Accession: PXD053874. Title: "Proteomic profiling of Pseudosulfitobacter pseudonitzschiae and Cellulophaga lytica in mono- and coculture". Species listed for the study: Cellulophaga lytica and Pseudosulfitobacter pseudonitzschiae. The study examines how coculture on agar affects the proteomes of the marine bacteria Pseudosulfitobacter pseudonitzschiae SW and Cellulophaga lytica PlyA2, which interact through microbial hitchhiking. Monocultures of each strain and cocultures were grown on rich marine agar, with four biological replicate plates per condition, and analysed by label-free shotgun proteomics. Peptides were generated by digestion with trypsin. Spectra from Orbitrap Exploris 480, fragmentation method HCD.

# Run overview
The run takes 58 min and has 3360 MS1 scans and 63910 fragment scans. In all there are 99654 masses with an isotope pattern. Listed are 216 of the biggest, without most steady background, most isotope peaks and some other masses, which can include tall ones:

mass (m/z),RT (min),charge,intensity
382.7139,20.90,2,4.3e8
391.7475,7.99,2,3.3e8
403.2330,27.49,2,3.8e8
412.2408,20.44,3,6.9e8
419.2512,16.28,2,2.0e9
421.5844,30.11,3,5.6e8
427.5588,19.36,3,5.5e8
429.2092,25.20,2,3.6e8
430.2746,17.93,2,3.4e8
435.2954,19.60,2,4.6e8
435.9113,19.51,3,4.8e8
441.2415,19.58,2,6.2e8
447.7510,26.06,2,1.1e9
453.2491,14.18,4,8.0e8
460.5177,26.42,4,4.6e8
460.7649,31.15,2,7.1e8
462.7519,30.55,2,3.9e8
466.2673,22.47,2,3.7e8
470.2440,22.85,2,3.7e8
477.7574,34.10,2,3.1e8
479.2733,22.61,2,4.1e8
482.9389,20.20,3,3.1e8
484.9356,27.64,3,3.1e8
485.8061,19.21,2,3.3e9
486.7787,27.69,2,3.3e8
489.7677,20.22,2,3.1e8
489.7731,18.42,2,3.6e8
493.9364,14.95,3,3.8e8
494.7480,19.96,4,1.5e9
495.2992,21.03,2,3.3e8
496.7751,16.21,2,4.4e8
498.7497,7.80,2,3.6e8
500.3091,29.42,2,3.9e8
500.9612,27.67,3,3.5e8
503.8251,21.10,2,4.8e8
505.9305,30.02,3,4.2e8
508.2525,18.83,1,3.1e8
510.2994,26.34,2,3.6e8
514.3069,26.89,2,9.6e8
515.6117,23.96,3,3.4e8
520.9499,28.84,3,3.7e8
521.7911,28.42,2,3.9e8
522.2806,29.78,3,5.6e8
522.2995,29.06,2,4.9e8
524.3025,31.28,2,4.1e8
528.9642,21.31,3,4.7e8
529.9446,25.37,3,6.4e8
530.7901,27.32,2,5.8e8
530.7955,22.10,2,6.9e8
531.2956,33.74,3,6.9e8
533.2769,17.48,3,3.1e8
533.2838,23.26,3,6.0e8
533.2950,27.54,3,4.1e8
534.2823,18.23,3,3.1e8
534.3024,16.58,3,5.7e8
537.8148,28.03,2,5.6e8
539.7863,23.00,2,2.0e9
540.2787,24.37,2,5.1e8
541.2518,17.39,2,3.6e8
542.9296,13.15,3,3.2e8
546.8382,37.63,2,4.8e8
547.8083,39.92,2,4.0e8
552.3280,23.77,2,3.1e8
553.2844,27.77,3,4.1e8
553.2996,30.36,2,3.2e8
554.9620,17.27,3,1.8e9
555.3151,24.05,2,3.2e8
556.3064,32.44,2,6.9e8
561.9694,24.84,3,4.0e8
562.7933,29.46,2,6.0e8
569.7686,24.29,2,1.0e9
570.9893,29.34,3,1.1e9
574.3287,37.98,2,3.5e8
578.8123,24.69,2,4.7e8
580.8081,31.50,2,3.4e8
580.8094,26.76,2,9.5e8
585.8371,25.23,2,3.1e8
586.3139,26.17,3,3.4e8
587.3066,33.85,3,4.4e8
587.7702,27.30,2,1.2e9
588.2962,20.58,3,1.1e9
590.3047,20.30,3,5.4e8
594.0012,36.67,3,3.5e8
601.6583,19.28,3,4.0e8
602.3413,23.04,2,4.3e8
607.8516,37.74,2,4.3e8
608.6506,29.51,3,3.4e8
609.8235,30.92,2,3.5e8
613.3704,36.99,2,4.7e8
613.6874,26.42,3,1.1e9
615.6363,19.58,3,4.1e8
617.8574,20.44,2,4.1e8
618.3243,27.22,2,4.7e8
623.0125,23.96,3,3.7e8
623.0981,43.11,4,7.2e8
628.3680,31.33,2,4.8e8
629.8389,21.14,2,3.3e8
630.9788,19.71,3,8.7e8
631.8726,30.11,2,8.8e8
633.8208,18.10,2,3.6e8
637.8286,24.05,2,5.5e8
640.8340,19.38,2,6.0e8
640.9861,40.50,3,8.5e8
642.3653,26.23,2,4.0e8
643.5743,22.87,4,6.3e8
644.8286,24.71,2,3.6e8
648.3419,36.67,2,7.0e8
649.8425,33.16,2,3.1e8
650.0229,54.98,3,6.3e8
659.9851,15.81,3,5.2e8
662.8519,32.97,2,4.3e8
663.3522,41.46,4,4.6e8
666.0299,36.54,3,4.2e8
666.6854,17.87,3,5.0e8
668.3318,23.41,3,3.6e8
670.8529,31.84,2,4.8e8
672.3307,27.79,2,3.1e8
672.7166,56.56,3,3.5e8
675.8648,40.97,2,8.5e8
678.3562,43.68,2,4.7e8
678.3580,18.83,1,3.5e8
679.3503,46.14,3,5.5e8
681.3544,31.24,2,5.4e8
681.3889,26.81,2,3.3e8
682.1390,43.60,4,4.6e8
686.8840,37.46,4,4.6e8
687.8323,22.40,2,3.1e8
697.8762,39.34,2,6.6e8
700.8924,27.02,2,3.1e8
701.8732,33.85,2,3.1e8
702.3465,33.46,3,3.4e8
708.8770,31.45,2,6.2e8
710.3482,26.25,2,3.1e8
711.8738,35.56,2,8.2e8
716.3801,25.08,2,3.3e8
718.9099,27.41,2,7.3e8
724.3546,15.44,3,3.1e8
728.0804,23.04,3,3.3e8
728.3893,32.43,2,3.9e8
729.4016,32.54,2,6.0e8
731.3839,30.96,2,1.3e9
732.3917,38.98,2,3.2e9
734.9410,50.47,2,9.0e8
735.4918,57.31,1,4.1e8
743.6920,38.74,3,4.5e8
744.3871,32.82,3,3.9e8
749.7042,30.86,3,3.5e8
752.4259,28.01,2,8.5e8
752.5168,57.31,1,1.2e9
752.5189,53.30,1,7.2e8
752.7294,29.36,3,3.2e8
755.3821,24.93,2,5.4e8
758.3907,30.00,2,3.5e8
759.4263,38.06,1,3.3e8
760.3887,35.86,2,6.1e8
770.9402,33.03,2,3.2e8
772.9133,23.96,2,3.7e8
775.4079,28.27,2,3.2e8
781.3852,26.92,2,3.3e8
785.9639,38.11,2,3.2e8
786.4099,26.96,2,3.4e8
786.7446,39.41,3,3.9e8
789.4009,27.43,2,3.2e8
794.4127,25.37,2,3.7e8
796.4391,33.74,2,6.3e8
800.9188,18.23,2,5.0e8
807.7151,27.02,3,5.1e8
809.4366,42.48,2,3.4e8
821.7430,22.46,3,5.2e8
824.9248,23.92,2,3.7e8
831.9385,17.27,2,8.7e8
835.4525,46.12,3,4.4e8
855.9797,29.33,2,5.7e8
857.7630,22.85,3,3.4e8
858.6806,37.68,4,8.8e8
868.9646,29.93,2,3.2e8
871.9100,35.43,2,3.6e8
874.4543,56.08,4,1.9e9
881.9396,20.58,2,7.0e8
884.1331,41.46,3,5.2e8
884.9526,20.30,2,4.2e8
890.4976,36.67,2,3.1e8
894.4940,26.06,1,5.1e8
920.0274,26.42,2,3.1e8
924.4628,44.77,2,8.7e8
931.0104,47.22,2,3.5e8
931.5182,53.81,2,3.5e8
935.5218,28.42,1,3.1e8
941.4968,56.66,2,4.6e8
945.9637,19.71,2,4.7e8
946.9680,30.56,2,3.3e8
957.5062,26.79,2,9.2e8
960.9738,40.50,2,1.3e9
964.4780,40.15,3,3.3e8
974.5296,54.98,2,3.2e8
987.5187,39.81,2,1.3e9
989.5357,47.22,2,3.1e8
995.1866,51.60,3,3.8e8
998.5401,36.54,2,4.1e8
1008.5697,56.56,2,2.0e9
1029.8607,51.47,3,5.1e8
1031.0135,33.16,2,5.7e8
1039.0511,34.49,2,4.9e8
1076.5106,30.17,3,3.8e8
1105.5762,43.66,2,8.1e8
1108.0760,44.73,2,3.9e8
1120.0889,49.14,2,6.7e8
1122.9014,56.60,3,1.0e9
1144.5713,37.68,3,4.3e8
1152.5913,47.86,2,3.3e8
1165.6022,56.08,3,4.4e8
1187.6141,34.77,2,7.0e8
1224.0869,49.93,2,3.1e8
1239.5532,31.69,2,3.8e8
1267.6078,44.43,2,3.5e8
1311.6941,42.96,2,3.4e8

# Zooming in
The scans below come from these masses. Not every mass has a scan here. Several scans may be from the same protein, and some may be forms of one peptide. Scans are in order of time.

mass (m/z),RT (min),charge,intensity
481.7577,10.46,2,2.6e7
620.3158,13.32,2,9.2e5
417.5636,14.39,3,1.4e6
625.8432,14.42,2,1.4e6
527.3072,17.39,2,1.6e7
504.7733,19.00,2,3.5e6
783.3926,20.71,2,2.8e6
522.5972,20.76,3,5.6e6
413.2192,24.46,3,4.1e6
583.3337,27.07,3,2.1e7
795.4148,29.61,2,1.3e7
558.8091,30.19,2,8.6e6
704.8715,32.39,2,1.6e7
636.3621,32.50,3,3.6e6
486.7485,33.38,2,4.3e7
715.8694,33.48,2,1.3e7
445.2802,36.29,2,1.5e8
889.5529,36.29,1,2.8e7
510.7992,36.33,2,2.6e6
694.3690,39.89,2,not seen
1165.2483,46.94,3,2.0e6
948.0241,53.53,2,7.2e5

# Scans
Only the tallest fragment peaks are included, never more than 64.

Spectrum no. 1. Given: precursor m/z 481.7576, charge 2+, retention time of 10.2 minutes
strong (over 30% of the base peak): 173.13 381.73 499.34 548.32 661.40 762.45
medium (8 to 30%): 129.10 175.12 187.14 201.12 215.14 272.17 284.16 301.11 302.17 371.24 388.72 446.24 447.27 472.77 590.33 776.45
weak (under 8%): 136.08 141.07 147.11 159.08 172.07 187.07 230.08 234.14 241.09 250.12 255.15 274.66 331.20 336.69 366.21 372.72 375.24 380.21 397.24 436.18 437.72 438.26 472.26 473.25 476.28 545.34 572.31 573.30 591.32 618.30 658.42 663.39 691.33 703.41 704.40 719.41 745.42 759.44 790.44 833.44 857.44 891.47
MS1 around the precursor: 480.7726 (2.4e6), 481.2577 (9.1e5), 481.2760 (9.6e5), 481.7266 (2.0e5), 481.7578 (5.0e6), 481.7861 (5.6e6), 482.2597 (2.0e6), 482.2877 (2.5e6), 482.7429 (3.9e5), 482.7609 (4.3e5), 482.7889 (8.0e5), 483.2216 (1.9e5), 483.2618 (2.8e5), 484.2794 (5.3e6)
Candidate peptides: unknown
Part of the spectrum fits: SITITGSKR (2+, m/z 481.79): 175.12 = y1 | 201.12 = b2 | 302.17 = b3 | 447.27 = y4 | 548.32 = y5 | 661.40 = y6 | 762.45 = y7

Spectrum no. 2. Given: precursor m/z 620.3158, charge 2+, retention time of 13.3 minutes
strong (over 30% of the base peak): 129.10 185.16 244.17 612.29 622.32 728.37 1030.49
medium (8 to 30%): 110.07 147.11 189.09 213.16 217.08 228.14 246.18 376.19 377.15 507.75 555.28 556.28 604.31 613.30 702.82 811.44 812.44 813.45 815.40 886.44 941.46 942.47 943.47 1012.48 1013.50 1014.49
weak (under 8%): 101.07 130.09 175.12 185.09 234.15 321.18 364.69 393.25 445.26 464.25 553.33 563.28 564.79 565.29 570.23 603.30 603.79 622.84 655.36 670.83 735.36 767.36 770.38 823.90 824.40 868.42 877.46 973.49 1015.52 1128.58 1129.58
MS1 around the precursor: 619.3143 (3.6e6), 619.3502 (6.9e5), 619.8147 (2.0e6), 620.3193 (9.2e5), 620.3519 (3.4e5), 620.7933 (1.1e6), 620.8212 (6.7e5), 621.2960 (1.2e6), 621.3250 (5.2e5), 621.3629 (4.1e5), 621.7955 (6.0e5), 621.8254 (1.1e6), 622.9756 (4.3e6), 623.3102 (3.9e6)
Candidate peptides: unassigned

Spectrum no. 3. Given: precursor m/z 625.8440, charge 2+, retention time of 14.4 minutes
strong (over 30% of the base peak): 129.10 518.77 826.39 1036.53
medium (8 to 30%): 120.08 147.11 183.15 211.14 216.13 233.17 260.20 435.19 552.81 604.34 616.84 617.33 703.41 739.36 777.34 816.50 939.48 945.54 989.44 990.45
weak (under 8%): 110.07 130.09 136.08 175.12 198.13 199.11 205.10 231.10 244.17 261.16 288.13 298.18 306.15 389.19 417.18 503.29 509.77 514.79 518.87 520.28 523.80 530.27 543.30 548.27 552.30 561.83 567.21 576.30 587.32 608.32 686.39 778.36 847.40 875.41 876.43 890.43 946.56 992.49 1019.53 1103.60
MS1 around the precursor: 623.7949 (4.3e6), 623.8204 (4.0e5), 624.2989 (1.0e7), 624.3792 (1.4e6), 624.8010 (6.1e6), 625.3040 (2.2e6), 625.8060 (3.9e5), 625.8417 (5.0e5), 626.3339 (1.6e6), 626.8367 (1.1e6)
Candidate peptides:
- FGTEIVTNKNK [0.99]
Peak identities: 147.11 = y1 | 261.16 = y2 | 503.29 = y4 | 604.34 = y5 | 703.41 = y6 | 816.50 = y7 | 945.54 = y8 | 523.80 = y9^2+ | 1103.60 = y10 | 552.30 = y10^2+ | 205.10 = b2 | 306.15 = b3 | 435.19 = b4 | 548.27 = b5 | 129.10 = y1-H2O | 130.09 = y1-NH3 | 587.32 = y5-NH3 | 686.39 = y6-NH3 | 514.79 = y9-H2O^2+ | 543.30 = y10-H2O^2+ | 288.13 = b3-H2O | 417.18 = b4-H2O | 530.27 = b5-H2O | 616.84 = p-H2O^2+ | 617.33 = p-NH3^2+ | 120.08 = immonium F | 552.81 = y10^2+ iso1

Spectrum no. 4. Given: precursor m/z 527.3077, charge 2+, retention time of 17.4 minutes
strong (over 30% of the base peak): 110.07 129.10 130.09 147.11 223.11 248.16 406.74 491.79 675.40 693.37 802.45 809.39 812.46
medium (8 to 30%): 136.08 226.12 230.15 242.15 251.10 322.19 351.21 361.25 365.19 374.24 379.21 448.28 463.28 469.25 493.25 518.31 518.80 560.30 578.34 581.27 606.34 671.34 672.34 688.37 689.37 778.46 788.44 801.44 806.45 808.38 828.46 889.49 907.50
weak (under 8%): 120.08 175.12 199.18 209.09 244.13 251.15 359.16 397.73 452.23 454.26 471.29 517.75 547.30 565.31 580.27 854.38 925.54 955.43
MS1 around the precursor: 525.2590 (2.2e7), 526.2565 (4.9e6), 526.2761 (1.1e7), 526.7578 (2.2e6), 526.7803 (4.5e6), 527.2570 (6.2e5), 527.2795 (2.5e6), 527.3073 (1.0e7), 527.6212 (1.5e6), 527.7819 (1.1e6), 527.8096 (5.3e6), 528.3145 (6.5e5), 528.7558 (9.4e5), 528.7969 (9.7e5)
Candidate peptides:
- AGLHNISLTK [0.99]
Peak identities: 147.11 = y1 | 248.16 = y2 | 361.25 = y3 | 448.28 = y4 | 675.40 = y6 | 812.46 = y7 | 406.74 = y7^2+ | 925.54 = y8 | 463.28 = y8^2+ | 491.79 = y9^2+ | 242.15 = b3 | 379.21 = b4 | 493.25 = b5 | 606.34 = b6 | 693.37 = b7 | 806.45 = b8 | 907.50 = b9 | 454.26 = b9^2+ | 129.10 = y1-H2O | 130.09 = y1-NH3 | 230.15 = y2-H2O | 397.73 = y7-H2O^2+ | 788.44 = b8-H2O | 889.49 = b9-H2O | 351.21 = a4 | 578.34 = a6 | 778.46 = a8 | 251.15 = int. LH | 365.19 = int. LHN | 110.07 = immonium H
Likely co-fragmented peptide: SYLQADGAVK (2+, m/z 526.28): 251.10 = b2 | 374.24 = y4 | 560.30 = y6 | 688.37 = y7 | 801.44 = y8

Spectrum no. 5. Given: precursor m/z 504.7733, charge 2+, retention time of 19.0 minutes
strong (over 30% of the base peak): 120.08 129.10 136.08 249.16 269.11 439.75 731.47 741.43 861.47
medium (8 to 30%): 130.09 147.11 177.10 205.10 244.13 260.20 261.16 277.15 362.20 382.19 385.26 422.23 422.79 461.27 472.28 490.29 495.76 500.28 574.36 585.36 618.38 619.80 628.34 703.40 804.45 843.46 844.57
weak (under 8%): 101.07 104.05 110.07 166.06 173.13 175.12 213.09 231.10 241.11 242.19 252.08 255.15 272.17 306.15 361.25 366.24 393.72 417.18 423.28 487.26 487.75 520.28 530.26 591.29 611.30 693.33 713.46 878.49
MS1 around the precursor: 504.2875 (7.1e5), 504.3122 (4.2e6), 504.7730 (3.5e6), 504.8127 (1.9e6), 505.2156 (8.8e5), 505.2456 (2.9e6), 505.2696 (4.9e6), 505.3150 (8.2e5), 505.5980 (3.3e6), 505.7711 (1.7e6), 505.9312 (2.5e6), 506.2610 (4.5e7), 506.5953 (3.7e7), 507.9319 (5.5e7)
Compared with scan 3, this peptide measures about 242.14 Da lighter. The peaks in common include that scan's b2, b3, y1 and y2. Shifted by that mass: scan 3's y5 to 362.20 (y3 here), y6 to 461.27 (y4 here), y7 to 574.36 (y5 here), y8 to 703.40 (y6 here), y10 to 861.47 (y8 here).
Candidate peptides:
- FGTEIVTNK [0.99]
Peak identities: 147.11 = y1 | 261.16 = y2 | 362.20 = y3 | 461.27 = y4 | 574.36 = y5 | 703.40 = y6 | 804.45 = y7 | 861.47 = y8 | 205.10 = b2 | 306.15 = b3 | 129.10 = y1-H2O | 130.09 = y1-NH3 | 244.13 = y2-NH3 | 393.72 = y7-H2O^2+ | 843.46 = y8-H2O | 422.23 = y8-H2O^2+ | 417.18 = b4-H2O | 530.26 = b5-H2O | 177.10 = a2 | 495.76 = p-H2O^2+ | 120.08 = immonium F

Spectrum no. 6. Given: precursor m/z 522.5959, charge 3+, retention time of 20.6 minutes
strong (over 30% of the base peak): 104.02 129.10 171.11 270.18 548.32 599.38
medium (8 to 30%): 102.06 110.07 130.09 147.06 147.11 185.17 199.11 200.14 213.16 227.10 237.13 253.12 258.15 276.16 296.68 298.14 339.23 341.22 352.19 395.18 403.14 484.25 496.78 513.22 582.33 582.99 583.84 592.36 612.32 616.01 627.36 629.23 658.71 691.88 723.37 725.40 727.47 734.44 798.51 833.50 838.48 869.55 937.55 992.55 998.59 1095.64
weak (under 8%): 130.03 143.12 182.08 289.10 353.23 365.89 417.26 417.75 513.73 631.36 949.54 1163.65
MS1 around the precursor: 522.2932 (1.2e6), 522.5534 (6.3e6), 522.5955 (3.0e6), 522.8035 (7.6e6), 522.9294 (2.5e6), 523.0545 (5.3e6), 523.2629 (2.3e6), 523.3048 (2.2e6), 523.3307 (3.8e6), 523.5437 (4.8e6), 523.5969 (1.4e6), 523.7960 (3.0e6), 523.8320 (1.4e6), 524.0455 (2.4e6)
Candidate peptides:
- C[+71.0371]NNPEVILQHEAK [0.90]
Peak identities: 147.11 = y1 | 484.25 = y4 | 612.32 = y5 | 725.40 = y6 | 838.48 = y7 | 937.55 = y8 | 1163.65 = y10 | 582.33 = y10^2+ | 289.10 = b2 | 403.14 = b3 | 629.23 = b5 | 129.10 = y1-H2O | 130.09 = y1-NH3 | 200.14 = y2-H2O | 147.06 = a1 | 102.06 = immonium E | 110.07 = immonium H

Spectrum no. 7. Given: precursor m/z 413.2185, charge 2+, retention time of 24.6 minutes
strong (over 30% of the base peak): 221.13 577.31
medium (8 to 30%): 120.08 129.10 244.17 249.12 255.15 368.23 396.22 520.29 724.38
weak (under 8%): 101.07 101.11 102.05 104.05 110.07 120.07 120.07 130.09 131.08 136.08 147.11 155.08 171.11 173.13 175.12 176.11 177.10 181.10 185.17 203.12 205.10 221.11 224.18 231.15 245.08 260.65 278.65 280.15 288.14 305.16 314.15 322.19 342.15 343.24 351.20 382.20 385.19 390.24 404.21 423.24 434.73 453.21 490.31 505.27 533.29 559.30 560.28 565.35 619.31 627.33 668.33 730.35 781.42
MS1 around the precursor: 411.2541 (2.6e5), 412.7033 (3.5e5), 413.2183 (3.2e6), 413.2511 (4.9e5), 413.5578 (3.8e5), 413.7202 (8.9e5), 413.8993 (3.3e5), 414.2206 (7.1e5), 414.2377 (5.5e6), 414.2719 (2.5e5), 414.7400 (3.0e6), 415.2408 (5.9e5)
Candidate peptides:
- TFFGPTR [0.40]
- TFGFPTR [0.05]
These differ by one swap of neighbours.
Peak identities (top candidate): 175.12 = y1 | 577.31 = y5 | 724.38 = y6 | 249.12 = b2 | 453.21 = b4 | 559.30 = y5-H2O | 560.28 = y5-NH3 | 280.15 = y5-H2O^2+ | 221.13 = a2 | 404.21 = p-H2O^2+ | 155.08 = int. GP | 177.10 = int. FG-CO | 205.10 = int. FG | 120.08 = immonium F

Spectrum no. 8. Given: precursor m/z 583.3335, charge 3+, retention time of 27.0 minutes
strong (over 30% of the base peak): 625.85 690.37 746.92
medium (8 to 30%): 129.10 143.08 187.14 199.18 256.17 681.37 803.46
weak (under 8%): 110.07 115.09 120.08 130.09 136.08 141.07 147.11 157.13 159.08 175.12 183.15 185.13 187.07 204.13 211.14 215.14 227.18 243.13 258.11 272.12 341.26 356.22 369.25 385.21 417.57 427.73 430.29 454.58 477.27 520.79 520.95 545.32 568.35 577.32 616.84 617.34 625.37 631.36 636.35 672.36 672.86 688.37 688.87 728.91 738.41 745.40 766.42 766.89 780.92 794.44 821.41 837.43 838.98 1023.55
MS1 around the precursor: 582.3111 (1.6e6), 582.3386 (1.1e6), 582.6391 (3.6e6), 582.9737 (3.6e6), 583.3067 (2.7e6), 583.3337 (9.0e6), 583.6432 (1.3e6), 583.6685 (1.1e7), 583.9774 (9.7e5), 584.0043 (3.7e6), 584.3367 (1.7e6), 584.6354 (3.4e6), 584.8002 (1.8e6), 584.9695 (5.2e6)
Candidate peptides:
- AAILANEDTKIIPGHGK [0.65]
Peak identities: 147.11 = y1 | 204.13 = y2 | 690.37 = y13^2+ | 746.92 = y14^2+ | 803.46 = y15^2+ | 838.98 = y16^2+ | 143.08 = b2 | 256.17 = b3 | 369.25 = b4 | 129.10 = y1-H2O | 130.09 = y1-NH3 | 681.37 = y13-H2O^2+ | 738.41 = y14-NH3^2+ | 794.44 = y15-H2O^2+ | 115.09 = a2 | 341.26 = a4 | 577.32 = p-H2O^3+ | 157.13 = int. AI-CO | 183.15 = int. IP-CO | 185.13 = int. AI | 199.18 = int. IL-CO | 211.14 = int. IP | 227.18 = int. IL | 110.07 = immonium H

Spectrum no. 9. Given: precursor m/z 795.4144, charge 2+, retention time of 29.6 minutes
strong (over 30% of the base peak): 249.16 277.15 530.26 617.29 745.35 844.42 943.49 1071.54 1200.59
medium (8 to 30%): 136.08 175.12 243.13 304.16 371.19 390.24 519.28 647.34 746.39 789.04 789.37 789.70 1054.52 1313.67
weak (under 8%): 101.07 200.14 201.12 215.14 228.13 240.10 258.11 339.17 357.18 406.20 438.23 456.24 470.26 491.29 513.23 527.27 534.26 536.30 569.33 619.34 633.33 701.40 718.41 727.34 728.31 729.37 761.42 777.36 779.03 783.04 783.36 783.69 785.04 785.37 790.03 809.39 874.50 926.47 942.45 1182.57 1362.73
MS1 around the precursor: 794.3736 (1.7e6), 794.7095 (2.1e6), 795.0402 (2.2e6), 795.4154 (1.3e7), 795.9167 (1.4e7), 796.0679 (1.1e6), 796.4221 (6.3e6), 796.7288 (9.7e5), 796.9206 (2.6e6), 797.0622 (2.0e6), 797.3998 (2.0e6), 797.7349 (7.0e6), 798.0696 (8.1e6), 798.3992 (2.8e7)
Candidate peptides:
- YLIEQVVQSPEER [0.99]
Peak identities: 175.12 = y1 | 304.16 = y2 | 530.26 = y4 | 617.29 = y5 | 745.35 = y6 | 844.42 = y7 | 943.49 = y8 | 1071.54 = y9 | 1200.59 = y10 | 1313.67 = y11 | 277.15 = b2 | 390.24 = b3 | 519.28 = b4 | 647.34 = b5 | 513.23 = y4-NH3 | 727.34 = y6-H2O | 1054.52 = y9-NH3 | 527.27 = y9-H2O^2+ | 1182.57 = y10-H2O | 249.16 = a2 | 491.29 = a4 | 619.34 = a5 | 200.14 = int. QV-CO | 215.14 = int. IE-CO | 228.13 = int. QV | 240.10 = int. EQ-H2O | 243.13 = int. IE | 258.11 = int. EQ | 339.17 = int. EQV-H2O | 357.18 = int. EQV | 371.19 = int. IEQ | 456.24 = int. EQVV | 470.26 = int. IEQV | 101.07 = immonium Q | 136.08 = immonium Y

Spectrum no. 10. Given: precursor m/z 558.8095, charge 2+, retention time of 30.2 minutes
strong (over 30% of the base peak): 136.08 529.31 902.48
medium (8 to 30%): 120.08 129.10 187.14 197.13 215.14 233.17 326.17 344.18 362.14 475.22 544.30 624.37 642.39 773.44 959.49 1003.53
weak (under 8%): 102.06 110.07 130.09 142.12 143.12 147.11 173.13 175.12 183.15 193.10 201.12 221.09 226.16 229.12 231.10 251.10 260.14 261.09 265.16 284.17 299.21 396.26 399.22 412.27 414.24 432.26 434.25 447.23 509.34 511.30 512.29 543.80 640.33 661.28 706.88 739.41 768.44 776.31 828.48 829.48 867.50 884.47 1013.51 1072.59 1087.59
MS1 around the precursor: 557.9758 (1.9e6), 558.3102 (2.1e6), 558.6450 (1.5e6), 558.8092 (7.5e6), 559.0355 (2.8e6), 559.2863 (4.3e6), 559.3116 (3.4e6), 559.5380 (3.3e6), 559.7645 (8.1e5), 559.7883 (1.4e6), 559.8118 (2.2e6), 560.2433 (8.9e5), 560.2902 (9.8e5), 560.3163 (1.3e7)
Candidate peptides:
- LTEMIPSLGR [0.99]
Peak identities: 175.12 = y1 | 432.26 = y4 | 529.31 = y5 | 265.16 = y5^2+ | 642.39 = y6 | 773.44 = y7 | 902.48 = y8 | 1003.53 = y9 | 215.14 = b2 | 344.18 = b3 | 475.22 = b4 | 511.30 = y5-H2O | 884.47 = y8-H2O | 197.13 = b2-H2O | 326.17 = b3-H2O | 187.14 = a2 | 447.23 = a4 | 173.13 = int. SL-CO | 201.12 = int. SL | 231.10 = int. TE | 261.09 = int. EM | 362.14 = int. TEM | 102.06 = immonium E
Likely co-fragmented peptide: KGLPLDYGDDSLGYVENIHK (4+, m/z 559.04): 147.11 = y1 | 284.17 = y2 | 299.21 = b3 | 396.26 = b4 | 509.34 = b5 | 624.37 = b6 | 739.41 = y6 | 959.49 = b9

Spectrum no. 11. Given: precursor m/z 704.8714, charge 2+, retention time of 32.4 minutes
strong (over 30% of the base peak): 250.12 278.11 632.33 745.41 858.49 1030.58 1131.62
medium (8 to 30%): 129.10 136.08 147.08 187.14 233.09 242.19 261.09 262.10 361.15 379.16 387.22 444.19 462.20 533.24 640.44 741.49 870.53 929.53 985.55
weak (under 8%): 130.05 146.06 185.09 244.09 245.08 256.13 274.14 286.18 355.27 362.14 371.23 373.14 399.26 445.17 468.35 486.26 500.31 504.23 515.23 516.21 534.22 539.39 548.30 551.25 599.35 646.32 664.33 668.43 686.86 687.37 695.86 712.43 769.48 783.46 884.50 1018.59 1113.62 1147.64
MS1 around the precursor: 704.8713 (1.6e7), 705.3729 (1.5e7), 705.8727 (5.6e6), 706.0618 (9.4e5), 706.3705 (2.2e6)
Candidate peptides:
- NYTTAILKLEDQ [0.99]
Peak identities: 147.08 = y1 | 262.10 = y2 | 504.23 = y4 | 632.33 = y5 | 745.41 = y6 | 858.49 = y7 | 929.53 = y8 | 1030.58 = y9 | 1131.62 = y10 | 278.11 = b2 | 379.16 = b3 | 551.25 = b5 | 664.33 = b6 | 1018.59 = b9 | 1147.64 = b10 | 130.05 = y1-NH3 | 244.09 = y2-H2O | 245.08 = y2-NH3 | 373.14 = y3-H2O | 1113.62 = y10-H2O | 261.09 = b2-NH3 | 361.15 = b3-H2O | 462.20 = b4-H2O | 533.24 = b5-H2O | 534.22 = b5-NH3 | 646.32 = b6-H2O | 250.12 = a2 | 695.86 = p-H2O^2+ | 242.19 = int. LK | 256.13 = int. TTA-H2O | 274.14 = int. TTA | 286.18 = int. TAI | 355.27 = int. ILK | 371.23 = int. KLE | 387.22 = int. TTAI | 399.26 = int. TAIL | 468.35 = int. ILKL | 486.26 = int. KLED | 136.08 = immonium Y

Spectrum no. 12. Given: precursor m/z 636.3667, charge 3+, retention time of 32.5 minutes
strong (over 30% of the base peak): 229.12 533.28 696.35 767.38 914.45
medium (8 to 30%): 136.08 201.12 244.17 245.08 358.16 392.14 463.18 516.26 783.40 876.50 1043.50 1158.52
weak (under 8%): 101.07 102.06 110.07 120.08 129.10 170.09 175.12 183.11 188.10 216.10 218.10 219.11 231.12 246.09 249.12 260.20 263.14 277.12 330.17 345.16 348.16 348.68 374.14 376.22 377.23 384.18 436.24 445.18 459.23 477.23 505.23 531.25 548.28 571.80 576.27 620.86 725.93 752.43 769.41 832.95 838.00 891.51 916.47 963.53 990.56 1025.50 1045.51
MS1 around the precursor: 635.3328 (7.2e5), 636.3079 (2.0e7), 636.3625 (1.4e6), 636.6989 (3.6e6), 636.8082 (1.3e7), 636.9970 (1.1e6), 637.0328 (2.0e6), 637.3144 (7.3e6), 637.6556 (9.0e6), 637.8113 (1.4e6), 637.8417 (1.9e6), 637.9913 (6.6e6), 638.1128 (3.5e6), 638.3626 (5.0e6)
Candidate peptides:
- NTQLPLHIVNTGYVLPK [0.90]
Peak identities: 244.17 = y2 | 891.51 = y8 | 990.56 = y9 | 620.86 = y11^2+ | 725.93 = y13^2+ | 216.10 = b2 | 129.10 = y1-H2O | 838.00 = y15-NH3^2+ | 188.10 = a2 | 101.07 = immonium Q | 110.07 = immonium H | 136.08 = immonium Y

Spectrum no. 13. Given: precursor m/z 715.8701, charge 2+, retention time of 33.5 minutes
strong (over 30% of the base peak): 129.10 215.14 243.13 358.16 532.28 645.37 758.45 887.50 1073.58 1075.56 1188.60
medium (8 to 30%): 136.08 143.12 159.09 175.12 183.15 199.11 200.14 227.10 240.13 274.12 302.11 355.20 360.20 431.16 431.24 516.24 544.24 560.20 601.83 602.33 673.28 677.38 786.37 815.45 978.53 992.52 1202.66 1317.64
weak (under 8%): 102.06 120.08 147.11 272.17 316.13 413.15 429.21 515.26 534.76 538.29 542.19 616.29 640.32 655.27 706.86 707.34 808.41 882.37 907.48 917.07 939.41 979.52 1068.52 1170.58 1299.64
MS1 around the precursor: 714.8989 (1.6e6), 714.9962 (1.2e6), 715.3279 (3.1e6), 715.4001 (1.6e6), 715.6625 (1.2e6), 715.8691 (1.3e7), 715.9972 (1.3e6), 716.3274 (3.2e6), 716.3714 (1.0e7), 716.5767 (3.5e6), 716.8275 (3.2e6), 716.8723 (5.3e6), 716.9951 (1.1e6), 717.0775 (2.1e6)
Candidate peptides:
- IEDWELITAGQR [0.99]
Peak identities: 175.12 = y1 | 360.20 = y3 | 431.24 = y4 | 532.28 = y5 | 645.37 = y6 | 758.45 = y7 | 887.50 = y8 | 1073.58 = y9 | 1188.60 = y10 | 1317.64 = y11 | 243.13 = b2 | 358.16 = b3 | 544.24 = b4 | 673.28 = b5 | 786.37 = b6 | 515.26 = y5-NH3 | 1299.64 = y11-H2O | 655.27 = b5-H2O | 215.14 = a2 | 516.24 = a4 | 706.86 = p-H2O^2+ | 274.12 = int. DW-CO | 302.11 = int. DW | 316.13 = int. WE | 413.15 = int. EDW-H2O | 429.21 = int. WEL | 431.16 = int. EDW | 560.20 = int. EDWE | 102.06 = immonium E | 159.09 = immonium W

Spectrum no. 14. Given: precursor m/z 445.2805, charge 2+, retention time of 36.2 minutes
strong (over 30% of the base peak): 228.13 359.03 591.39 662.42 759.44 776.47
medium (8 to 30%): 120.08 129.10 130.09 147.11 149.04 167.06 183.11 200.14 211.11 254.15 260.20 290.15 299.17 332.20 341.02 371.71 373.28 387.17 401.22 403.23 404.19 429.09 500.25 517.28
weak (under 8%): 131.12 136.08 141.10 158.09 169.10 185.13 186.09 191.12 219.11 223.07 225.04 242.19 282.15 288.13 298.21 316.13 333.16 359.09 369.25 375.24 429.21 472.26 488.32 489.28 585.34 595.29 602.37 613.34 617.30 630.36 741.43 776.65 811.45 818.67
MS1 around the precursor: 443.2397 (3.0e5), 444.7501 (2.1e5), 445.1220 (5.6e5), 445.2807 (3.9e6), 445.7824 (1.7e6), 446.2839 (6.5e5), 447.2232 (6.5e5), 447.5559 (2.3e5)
Candidate peptides:
- LNAFALLK [0.99]
Peak identities: 147.11 = y1 | 260.20 = y2 | 373.28 = y3 | 591.39 = y5 | 662.42 = y6 | 776.47 = y7 | 228.13 = b2 | 299.17 = b3 | 517.28 = b5 | 630.36 = b6 | 129.10 = y1-H2O | 130.09 = y1-NH3 | 242.19 = y2-H2O | 759.44 = y7-NH3 | 211.11 = b2-NH3 | 282.15 = b3-NH3 | 429.21 = b4-NH3 | 500.25 = b5-NH3 | 613.34 = b6-NH3 | 200.14 = a2 | 489.28 = a5 | 602.37 = a6 | 158.09 = int. NA-CO | 185.13 = int. AL | 186.09 = int. NA | 191.12 = int. AF-CO | 219.11 = int. AF | 290.15 = int. AFA | 298.21 = int. ALL | 332.20 = int. FAL | 333.16 = int. NAF | 403.23 = int. AFAL | 120.08 = immonium F

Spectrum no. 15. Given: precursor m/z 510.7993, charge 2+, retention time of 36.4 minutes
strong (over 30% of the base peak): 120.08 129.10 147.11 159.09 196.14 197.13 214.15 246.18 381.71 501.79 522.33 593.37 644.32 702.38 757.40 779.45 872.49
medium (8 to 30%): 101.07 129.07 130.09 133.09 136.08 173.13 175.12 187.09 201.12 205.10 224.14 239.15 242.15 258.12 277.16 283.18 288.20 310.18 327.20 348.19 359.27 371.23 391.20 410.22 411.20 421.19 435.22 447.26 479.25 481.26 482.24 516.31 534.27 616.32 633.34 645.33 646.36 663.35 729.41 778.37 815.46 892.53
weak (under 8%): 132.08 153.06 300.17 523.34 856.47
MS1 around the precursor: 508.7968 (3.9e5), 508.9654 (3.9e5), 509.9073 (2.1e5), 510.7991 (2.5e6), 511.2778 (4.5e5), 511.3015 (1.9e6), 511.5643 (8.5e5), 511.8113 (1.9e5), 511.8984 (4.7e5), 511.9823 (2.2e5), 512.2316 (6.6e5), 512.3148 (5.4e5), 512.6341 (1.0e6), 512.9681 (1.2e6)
Candidate peptides:
- QLWAYLVK [0.99]
Peak identities: 147.11 = y1 | 246.18 = y2 | 359.27 = y3 | 522.33 = y4 | 593.37 = y5 | 779.45 = y6 | 892.53 = y7 | 242.15 = b2 | 129.10 = y1-H2O | 130.09 = y1-NH3 | 381.71 = y6-NH3^2+ | 224.14 = b2-H2O | 410.22 = b3-H2O | 411.20 = b3-NH3 | 481.26 = b4-H2O | 482.24 = b4-NH3 | 644.32 = b5-H2O | 757.40 = b6-H2O | 856.47 = b7-H2O | 101.07 = a1 | 214.15 = a2 | 501.79 = p-H2O^2+ | 258.12 = int. WA | 277.16 = int. YL | 300.17 = int. LW | 348.19 = int. AYL | 421.19 = int. WAY | 447.26 = int. AYLV | 534.27 = int. LWAY | 136.08 = immonium Y | 159.09 = immonium W

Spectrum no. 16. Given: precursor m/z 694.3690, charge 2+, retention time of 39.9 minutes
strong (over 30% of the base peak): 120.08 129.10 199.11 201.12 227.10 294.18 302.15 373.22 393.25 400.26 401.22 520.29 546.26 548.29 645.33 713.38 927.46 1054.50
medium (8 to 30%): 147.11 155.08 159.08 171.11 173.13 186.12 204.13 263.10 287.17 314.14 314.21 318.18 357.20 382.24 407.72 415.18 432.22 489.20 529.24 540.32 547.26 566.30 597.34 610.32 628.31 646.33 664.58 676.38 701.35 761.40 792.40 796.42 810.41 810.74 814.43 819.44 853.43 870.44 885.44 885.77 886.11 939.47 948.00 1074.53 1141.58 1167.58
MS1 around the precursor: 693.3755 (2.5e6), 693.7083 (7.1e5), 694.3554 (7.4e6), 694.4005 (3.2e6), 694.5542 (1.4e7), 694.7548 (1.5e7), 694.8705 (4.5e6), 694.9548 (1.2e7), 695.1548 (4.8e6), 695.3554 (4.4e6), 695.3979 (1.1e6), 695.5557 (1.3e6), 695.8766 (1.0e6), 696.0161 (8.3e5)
Candidate peptides:
- SLLFGPYAGFSTK [0.99]
Peak identities: 147.11 = y1 | 610.32 = y6 | 870.44 = y8 | 927.46 = y9 | 1074.53 = y10 | 201.12 = b2 | 314.21 = b3 | 129.10 = y1-H2O | 597.34 = b6-H2O | 173.13 = a2 | 120.08 = immonium F

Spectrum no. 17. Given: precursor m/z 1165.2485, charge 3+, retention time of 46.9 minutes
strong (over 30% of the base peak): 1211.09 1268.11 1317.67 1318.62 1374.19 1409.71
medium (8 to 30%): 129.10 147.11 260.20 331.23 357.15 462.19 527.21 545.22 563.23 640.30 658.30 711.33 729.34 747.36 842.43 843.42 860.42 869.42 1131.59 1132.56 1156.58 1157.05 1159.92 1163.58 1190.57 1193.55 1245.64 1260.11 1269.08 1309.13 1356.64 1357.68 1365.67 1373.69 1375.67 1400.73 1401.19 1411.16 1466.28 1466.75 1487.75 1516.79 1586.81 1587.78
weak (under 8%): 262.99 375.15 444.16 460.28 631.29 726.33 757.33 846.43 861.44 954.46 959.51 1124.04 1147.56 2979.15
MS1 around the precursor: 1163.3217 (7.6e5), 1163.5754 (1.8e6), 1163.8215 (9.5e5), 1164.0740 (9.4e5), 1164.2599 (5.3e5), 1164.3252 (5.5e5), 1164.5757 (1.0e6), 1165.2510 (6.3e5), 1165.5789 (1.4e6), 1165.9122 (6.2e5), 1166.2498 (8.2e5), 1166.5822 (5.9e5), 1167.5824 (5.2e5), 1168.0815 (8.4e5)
Candidate peptides: unassigned

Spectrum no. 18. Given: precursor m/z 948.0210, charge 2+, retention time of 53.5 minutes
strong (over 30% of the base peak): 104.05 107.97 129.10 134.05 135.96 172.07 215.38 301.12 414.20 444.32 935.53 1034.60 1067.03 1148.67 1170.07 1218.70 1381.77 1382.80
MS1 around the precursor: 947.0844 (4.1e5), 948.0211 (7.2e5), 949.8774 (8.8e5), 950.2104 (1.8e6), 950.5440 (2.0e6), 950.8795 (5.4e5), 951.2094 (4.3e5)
Candidate peptides:
- NGELVYAIVNGYLIDLK at M+1 [0.90]
Peak identities: 935.53 = y8 | 1034.60 = y9 | 1218.70 = y11 | 1381.77 = y12 | 172.07 = b2 | 301.12 = b3 | 414.20 = b4 | 129.10 = y1-H2O

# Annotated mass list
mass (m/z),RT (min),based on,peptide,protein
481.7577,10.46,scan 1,unknown,-
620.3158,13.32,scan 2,unknown,-
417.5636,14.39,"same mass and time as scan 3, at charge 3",FGTEIVTNKNK,mqo
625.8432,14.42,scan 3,FGTEIVTNKNK,mqo
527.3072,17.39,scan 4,AGLHNISLTK,mqo
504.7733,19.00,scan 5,FGTEIVTNK,mqo
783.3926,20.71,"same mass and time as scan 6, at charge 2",C[+71.0371]NNPEVILQHEAK,mqo
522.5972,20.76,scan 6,C[+71.0371]NNPEVILQHEAK,mqo
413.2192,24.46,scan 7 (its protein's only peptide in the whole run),TFFGPTR (only a guess),"soxA, if the peptide is right (rests on one peptide)"
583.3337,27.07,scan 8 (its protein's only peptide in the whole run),AAILANEDTKIIPGHGK (uncertain),"Beta-lactamase domain protein (F0RGK2), if the peptide is right (rests on one peptide)"
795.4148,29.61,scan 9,YLIEQVVQSPEER,mqo
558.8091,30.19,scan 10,LTEMIPSLGR,mqo
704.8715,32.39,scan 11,NYTTAILKLEDQ,mqo
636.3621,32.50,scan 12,NTQLPLHIVNTGYVLPK,Peptidase M14 carboxypeptidase A (F0RB36)
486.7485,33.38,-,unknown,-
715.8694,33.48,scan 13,IEDWELITAGQR,mqo
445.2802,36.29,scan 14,LNAFALLK,Peptidase M14 carboxypeptidase A (F0RB36)
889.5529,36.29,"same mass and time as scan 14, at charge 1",LNAFALLK,Peptidase M14 carboxypeptidase A (F0RB36)
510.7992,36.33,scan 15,QLWAYLVK,mqo
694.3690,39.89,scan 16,SLLFGPYAGFSTK,mqo
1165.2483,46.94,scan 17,unknown,-
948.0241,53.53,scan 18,NGELVYAIVNGYLIDLK at M+1,Peptidase M14 carboxypeptidase A (F0RB36)

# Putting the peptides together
- Scans 3, 4, 5, 6, 9, 10, 11, 13, 15 and 16: 10 peptides of Probable malate:quinone oxidoreductase (mqo, F0RFI2). These scans cover residues 89-96, 271-283, 310-322, 347-369, 382-393, 409-419, 459-468 and 482-493 of its 493 residues.
- Scans 12, 14 and 18: 3 peptides of Peptidase M14 carboxypeptidase A (Celly_2796, F0RB36). These scans cover residues 404-411, 428-444 and 461-477 of its 490 residues.